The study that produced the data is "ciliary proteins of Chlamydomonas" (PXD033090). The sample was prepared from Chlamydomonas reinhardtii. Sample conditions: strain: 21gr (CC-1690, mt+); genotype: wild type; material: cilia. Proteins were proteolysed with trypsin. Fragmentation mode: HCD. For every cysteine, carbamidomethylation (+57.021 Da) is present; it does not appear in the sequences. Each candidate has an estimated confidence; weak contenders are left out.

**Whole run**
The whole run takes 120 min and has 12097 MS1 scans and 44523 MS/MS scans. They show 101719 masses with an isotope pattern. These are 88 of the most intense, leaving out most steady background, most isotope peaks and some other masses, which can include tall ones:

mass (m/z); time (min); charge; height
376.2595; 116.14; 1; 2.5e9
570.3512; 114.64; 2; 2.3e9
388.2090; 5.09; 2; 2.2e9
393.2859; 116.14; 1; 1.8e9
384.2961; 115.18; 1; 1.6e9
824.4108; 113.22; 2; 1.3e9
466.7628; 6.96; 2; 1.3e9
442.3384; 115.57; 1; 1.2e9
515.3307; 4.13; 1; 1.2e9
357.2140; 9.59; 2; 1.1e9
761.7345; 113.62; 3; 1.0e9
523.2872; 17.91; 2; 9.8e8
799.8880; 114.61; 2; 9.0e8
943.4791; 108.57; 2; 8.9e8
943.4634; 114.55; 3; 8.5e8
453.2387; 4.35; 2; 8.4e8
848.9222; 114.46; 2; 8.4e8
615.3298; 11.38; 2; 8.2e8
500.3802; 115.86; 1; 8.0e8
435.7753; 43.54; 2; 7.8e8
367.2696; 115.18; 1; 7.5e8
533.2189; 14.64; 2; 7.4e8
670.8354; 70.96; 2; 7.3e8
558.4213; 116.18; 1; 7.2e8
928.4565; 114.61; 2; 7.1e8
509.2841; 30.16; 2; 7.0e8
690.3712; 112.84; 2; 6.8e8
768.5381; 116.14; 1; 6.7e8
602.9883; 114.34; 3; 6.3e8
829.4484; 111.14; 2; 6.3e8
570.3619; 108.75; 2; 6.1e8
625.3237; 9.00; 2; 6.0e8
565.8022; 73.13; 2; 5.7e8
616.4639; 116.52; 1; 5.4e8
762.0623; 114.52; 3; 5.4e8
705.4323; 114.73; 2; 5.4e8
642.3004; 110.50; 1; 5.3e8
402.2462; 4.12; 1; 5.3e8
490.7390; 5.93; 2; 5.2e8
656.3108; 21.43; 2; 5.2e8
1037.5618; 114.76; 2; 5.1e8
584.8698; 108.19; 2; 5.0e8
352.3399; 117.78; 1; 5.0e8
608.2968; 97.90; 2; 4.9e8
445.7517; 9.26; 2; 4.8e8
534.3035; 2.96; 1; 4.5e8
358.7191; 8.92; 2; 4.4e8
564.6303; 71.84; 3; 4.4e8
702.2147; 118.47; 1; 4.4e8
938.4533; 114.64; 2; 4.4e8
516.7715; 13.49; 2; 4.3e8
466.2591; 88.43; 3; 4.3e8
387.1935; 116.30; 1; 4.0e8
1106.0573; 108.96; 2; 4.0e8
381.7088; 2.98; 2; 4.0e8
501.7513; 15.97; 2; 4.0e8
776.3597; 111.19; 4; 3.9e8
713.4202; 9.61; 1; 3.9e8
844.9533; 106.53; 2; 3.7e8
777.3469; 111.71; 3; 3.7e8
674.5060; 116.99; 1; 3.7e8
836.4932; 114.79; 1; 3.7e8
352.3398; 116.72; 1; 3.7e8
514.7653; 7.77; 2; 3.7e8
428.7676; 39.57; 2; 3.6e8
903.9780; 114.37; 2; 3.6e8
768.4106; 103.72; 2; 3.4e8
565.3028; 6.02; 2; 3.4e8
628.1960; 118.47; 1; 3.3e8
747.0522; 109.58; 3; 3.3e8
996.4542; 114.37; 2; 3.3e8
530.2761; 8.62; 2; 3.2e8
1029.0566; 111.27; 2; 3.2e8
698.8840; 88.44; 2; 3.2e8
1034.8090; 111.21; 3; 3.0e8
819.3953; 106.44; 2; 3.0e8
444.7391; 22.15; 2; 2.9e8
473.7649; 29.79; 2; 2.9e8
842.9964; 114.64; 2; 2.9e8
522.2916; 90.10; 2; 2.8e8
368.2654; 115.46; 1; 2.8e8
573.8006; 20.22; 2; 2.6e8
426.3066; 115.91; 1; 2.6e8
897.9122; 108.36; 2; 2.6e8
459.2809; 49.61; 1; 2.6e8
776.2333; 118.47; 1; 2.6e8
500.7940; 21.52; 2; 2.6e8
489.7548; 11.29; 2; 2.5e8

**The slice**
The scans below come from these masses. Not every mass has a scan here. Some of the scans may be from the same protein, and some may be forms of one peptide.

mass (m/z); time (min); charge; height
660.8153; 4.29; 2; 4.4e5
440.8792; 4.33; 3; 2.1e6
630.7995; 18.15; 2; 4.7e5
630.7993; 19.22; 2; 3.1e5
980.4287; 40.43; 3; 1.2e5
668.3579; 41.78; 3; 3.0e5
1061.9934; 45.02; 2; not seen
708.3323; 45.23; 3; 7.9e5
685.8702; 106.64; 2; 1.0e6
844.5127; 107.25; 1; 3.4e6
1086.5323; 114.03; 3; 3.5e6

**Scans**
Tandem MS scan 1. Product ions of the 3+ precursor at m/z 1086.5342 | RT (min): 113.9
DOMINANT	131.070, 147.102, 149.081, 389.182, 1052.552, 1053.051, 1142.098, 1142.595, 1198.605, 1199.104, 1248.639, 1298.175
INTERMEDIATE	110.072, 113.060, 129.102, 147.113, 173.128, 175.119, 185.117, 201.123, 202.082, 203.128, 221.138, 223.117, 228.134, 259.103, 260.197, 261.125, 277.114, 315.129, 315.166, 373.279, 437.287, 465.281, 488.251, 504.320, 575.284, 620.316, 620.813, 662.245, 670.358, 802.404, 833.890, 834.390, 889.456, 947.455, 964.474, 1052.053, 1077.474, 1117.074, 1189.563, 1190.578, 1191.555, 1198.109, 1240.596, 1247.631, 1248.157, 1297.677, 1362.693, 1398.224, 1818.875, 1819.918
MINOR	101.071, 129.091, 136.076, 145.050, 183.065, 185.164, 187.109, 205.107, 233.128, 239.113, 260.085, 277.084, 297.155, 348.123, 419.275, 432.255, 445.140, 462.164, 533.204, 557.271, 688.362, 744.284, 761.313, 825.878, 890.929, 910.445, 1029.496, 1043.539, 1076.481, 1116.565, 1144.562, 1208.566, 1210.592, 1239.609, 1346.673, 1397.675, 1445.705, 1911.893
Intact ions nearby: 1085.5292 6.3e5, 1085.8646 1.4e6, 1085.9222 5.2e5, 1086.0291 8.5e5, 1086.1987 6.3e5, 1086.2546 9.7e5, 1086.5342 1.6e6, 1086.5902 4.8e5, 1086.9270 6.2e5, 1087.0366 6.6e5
Peak identities: nothing assigned
Likeliest peptide: unknown

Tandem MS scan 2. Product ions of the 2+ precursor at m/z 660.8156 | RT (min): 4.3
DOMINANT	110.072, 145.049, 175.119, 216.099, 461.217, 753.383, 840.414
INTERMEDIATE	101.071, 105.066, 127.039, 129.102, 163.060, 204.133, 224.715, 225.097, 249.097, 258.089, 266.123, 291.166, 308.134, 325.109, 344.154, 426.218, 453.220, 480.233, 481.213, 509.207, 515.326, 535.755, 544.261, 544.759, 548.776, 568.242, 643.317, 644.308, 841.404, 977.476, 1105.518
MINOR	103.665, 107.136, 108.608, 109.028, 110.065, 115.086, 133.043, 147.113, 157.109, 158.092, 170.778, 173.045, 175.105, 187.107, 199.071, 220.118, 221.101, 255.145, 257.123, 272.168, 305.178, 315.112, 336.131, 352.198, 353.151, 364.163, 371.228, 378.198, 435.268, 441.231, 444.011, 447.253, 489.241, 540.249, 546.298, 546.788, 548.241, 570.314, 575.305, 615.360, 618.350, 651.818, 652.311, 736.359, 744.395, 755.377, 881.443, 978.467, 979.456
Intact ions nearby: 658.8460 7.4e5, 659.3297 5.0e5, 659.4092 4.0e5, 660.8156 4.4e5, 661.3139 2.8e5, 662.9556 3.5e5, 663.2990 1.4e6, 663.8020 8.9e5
Peak identities:
y1: 175.12
y4: 426.22
y7: 753.38
y8: 840.41
y9: 977.48
y9++: 489.24
y10: 1105.52
b2: 216.10
b3: 344.15
b4: 481.21
b5: 568.24
y1-H2O: 157.11
y1-NH3: 158.09
y7-NH3: 736.36
y9-H2O++: 480.23
y10-H2O++: 544.26
y10-NH3++: 544.76
b2-NH3: 199.07
a4: 453.22
a5: 540.25
prec-H2O++: 651.82
prec-NH3++: 652.31
Q immonium: 101.07
H immonium: 110.07
Likeliest peptide: SQQHSPMVGGHR
Reliability: 99%

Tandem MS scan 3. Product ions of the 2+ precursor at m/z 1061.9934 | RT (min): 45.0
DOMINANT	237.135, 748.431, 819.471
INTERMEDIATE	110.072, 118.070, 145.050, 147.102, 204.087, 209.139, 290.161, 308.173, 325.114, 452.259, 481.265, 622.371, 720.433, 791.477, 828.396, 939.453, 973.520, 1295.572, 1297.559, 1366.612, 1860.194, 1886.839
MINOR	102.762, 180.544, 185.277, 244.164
Peak identities:
y9: 939.45
y13: 1295.57
y14: 1366.61
y19: 1886.84
b2: 237.14
b3: 308.17
b8: 828.40
b3-H2O: 290.16
a2: 209.14
H immonium: 110.07
Likeliest peptide: HVASTNFAPSGDDEPAPAPSR
Reliability: 90%

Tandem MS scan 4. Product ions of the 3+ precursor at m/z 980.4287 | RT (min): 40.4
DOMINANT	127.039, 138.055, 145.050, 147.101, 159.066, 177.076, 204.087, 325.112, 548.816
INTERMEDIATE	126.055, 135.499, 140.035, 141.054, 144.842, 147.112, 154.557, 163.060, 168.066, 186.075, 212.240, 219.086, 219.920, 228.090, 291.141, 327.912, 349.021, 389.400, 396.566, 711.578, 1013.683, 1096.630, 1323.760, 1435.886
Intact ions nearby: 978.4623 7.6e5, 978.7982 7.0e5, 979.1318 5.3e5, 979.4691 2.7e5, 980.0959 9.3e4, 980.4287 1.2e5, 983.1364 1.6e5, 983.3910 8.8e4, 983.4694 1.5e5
Peak identities: nothing assigned
Likeliest peptide: not identified

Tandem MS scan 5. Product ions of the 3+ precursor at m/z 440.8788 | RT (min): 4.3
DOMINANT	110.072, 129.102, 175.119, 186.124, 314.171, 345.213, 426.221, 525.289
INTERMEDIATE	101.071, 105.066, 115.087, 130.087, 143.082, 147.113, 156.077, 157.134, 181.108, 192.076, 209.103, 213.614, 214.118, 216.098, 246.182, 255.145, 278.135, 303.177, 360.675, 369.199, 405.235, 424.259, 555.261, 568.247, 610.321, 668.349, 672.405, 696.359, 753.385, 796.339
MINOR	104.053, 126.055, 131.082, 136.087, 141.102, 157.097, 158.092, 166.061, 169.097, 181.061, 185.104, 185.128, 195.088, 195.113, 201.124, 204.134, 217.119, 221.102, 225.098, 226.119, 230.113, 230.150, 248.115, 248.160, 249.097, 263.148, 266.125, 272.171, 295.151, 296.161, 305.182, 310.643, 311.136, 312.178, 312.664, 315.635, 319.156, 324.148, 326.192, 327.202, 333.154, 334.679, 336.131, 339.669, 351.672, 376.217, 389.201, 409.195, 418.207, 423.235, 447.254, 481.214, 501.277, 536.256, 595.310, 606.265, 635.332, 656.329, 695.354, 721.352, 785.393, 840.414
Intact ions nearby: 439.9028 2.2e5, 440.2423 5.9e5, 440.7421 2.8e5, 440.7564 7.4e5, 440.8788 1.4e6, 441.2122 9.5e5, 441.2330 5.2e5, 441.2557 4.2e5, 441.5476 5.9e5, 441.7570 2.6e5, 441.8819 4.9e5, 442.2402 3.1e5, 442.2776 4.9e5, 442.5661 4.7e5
The same neutral mass as scan 2, at another charge and at about the same time. Recurring here: that scan's b2, b4, b5, y1, y4, y7 and y8.
Peak identities:
y1: 175.12
y2: 312.18
y3: 369.20
y3++: 185.10
y4: 426.22
y4++: 213.61
y5: 525.29
y5++: 263.15
y6: 656.33
y7: 753.39
y8: 840.41
b2: 216.10
b4: 481.21
b5: 568.25
b6++: 333.15
b7: 796.34
y1-NH3: 158.09
y2-NH3: 295.15
y4-NH3: 409.20
b6-H2O++: 324.15
Q immonium: 101.07
M immonium: 104.05
H immonium: 110.07
Likeliest peptide: SQQHSPMVGGHR
Reliability: 99%
Looks chimeric with: NVIHDGAR (2+), giving b2 214.12, y3 303.18, b3 327.20, y4 418.21, y5 555.26, y6 668.35

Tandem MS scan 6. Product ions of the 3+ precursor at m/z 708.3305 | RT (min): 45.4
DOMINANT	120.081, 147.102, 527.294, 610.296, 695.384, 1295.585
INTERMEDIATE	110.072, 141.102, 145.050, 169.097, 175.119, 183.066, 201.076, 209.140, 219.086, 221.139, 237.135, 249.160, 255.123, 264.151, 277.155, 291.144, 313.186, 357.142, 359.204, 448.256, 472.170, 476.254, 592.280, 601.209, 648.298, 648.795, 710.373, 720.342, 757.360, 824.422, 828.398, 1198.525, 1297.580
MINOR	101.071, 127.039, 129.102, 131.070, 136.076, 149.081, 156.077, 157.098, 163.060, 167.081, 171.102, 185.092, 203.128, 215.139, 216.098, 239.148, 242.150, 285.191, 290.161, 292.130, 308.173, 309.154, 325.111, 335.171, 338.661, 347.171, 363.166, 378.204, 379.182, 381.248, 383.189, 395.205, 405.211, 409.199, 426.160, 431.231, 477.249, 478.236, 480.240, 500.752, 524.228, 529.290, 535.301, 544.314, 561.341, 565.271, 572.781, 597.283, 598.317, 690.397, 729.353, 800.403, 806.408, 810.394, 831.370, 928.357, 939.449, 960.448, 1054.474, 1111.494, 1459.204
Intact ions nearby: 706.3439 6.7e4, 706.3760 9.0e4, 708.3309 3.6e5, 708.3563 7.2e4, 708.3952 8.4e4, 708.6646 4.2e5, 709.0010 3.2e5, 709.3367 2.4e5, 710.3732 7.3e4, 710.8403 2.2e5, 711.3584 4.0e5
Same neutral mass as scan 3, at another charge and at about the same time. Shared peaks include scan 3's b2, b3, b8, y9 and y13.
Peak identities:
y1: 175.12
y3: 359.20
y5: 527.29
y5++: 264.15
y7: 695.38
y8: 824.42
y9: 939.45
y10: 1054.47
y11: 1111.49
y12: 1198.53
y13: 1295.59
y13++: 648.30
b2: 237.14
b3: 308.17
b4: 395.21
b6: 610.30
b7: 757.36
b7++: 379.18
b8: 828.40
y3-H2O++: 171.10
y8-H2O: 806.41
b3-H2O: 290.16
b5-H2O: 478.24
b6-H2O: 592.28
b8-H2O: 810.39
a2: 209.14
a8: 800.40
int. AP-CO: 141.10
int. PS-CO: 157.10
int. PS-H2O: 167.08
int. AP: 169.10
int. PS: 185.09
int. TN: 216.10
int. PSGD: 357.14
int. TNF: 363.17
int. PSGDD: 472.17
int. PSGDDE: 601.21
H immonium: 110.07
F immonium: 120.08
y13++ isotope: 648.80
Likeliest peptide: HVASTNFAPSGDDEPAPAPSR
Reliability: 99%

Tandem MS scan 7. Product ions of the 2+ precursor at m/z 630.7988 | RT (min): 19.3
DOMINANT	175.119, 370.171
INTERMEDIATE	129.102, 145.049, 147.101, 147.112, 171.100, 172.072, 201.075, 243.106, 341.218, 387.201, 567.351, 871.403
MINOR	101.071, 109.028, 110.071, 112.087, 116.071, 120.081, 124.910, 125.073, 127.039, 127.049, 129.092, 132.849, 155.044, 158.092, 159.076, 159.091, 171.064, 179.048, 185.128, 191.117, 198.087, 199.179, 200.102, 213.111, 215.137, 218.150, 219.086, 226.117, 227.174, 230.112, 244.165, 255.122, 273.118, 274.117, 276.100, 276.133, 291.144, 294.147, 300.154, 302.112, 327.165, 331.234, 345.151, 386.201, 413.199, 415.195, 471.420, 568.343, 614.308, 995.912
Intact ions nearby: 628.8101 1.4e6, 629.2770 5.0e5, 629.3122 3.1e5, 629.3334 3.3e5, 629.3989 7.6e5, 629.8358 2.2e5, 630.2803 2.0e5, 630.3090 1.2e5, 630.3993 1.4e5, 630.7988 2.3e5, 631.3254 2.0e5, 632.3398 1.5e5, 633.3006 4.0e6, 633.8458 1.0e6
Peak identities:
y1: 147.11
y2: 244.17
y3: 341.22
y6: 614.31
y9: 871.40
b2: 172.07
b3: 243.11
y1-H2O: 129.10
b2-NH3: 155.04
int. AFG: 276.13
F immonium: 120.08
Likeliest peptide: GNAFGAEDSAPPK
Reliability: 99%

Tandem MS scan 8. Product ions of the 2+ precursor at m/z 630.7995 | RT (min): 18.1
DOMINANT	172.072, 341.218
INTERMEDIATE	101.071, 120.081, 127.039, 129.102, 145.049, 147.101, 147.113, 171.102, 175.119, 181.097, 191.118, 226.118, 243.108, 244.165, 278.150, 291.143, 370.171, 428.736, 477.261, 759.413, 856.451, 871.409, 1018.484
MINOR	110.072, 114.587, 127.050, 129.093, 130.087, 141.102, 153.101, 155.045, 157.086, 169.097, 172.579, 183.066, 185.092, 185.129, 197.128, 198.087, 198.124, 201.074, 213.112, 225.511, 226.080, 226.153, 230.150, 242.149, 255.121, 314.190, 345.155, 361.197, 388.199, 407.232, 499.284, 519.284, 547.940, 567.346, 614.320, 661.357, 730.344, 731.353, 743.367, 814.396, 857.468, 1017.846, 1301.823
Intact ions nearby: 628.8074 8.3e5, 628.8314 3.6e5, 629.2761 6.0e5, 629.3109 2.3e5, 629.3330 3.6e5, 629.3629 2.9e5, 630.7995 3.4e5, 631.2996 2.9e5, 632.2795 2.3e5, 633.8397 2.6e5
The same precursor as scan 7. The peaks in common include scan 7's b2, b3, y1, y2, y3, y6 and y9.
Peak identities:
y1: 147.11
y2: 244.17
y3: 341.22
y5: 499.28
y6: 614.32
y7: 743.37
y8: 814.40
y9: 871.41
y10: 1018.48
b2: 172.07
b3: 243.11
y1-H2O: 129.10
y1-NH3: 130.09
y2-H2O: 226.15
b2-NH3: 155.05
b3-NH3: 226.08
F immonium: 120.08
Likeliest peptide: GNAFGAEDSAPPK
Reliability: 99%

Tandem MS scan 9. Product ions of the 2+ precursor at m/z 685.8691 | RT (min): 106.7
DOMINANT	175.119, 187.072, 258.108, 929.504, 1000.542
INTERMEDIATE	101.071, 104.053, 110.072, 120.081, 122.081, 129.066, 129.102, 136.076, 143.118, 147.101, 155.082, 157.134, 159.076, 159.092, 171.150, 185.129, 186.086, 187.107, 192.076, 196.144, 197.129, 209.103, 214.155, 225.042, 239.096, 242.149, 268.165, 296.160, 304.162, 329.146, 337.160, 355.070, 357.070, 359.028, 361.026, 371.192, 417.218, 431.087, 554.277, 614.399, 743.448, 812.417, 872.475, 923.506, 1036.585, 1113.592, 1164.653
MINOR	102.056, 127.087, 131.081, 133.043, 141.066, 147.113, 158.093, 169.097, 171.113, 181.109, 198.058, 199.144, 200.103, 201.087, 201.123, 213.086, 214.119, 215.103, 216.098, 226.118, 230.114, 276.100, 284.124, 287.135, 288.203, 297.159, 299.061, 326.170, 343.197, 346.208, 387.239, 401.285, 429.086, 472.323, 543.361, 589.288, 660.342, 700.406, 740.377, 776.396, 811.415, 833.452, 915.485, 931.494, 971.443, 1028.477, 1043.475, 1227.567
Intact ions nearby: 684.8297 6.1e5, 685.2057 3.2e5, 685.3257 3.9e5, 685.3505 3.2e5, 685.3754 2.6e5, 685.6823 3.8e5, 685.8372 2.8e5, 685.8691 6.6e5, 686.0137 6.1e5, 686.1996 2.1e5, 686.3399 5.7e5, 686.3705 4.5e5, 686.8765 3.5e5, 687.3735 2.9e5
Peak identities:
y1: 175.12
y2: 288.20
y3: 401.29
y4: 472.32
y5: 543.36
y6: 614.40
y7: 743.45
y9: 929.50
y10: 1000.54
b2: 187.07
b3: 258.11
b4: 371.19
y1-NH3: 158.09
a2: 159.08
a3: 230.11
a4: 343.20
int. AAA: 214.12
int. LAG: 242.15
E immonium: 102.06
Likeliest peptide: GEALAGEEAAALLR
Reliability: 99%

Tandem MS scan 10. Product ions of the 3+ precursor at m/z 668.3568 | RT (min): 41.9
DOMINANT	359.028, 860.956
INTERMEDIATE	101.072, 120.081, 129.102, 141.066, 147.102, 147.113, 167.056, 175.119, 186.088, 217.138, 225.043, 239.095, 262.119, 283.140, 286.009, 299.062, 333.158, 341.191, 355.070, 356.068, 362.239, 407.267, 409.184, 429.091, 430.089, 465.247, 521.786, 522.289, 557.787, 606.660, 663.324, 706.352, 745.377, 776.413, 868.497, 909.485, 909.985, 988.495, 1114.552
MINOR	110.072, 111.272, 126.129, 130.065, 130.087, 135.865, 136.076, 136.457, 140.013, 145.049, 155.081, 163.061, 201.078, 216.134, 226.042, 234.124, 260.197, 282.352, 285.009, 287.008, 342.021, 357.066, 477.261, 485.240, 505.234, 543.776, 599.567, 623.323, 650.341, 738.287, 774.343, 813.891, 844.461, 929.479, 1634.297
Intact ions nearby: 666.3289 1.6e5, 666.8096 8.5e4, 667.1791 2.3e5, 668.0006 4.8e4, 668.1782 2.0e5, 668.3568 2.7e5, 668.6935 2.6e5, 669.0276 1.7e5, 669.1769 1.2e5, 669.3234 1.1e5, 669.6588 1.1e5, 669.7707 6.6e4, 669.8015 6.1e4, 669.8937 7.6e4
Peak identities:
y1: 147.11
y3: 362.24
y4: 477.26
y6: 663.32
y7: 776.41
y16++: 860.96
y17++: 909.49
y17+++: 606.66
b3: 186.09
b4: 283.14
b7: 623.32
b12: 1114.55
b12++: 557.79
y1-H2O: 129.10
y1-NH3: 130.09
int. PSR: 341.19
y17++ isotope: 909.99
Likeliest peptide: GGAPPSRPPPAEILGEDSKK
Reliability: 90%

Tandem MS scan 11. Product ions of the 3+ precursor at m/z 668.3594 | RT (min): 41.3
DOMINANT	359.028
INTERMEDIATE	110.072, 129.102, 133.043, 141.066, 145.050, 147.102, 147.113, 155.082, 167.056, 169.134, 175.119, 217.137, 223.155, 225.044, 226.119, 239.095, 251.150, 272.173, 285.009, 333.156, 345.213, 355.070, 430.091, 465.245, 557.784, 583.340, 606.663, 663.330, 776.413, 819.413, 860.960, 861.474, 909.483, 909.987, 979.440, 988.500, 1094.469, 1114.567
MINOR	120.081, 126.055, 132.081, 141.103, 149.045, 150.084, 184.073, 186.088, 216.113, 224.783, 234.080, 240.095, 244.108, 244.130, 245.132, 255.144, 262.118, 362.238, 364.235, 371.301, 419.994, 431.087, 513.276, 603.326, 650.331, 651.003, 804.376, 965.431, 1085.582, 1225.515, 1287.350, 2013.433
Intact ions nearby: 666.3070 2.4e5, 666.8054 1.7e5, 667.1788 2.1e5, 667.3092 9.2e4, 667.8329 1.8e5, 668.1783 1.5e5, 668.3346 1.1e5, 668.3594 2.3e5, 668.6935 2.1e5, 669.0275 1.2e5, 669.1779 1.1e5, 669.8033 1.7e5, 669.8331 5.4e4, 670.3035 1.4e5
Same precursor as scan 10. Shared peaks include that scan's b12++, y1, y3, y6, y7, y16++, y17++ and y17+++.
Peak identities:
y1: 147.11
y3: 362.24
y6: 663.33
y7: 776.41
y16++: 860.96
y17++: 909.48
y17+++: 606.66
b3: 186.09
b12: 1114.57
b12++: 557.78
y1-H2O: 129.10
y3-NH3: 345.21
y17++ isotope: 909.99
Likeliest peptide: GGAPPSRPPPAEILGEDSKK
Reliability: 90%

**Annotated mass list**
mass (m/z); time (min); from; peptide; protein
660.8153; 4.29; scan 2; SQQHSPMVGGHR; Uncharacterized protein (A0A2K3E5B6)
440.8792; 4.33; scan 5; SQQHSPMVGGHR; Uncharacterized protein (A0A2K3E5B6)
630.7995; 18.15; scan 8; GNAFGAEDSAPPK; IFT43
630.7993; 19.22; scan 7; GNAFGAEDSAPPK; IFT43
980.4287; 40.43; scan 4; no label; -
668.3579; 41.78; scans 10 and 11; GGAPPSRPPPAEILGEDSKK; IFT43
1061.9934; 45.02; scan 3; HVASTNFAPSGDDEPAPAPSR; IFT43
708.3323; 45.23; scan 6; HVASTNFAPSGDDEPAPAPSR; IFT43
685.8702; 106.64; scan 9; GEALAGEEAAALLR; Uncharacterized protein (A0A2K3E5B6)
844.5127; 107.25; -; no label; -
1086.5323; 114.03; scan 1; no label; -

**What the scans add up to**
- Scans 2, 5 and 9: 2 peptides of Uncharacterized protein (CHLRE_01g009500v5, A0A2K3E5B6). These scans cover residues 388-401 and 677-688 of its 764 residues.
- Scans 3, 6, 7, 8, 10 and 11: 3 peptides of Intraflagellar transport protein 43 (IFT43, A8HYP5). These scans cover residues 53-86 and 100-119 of its 272 residues.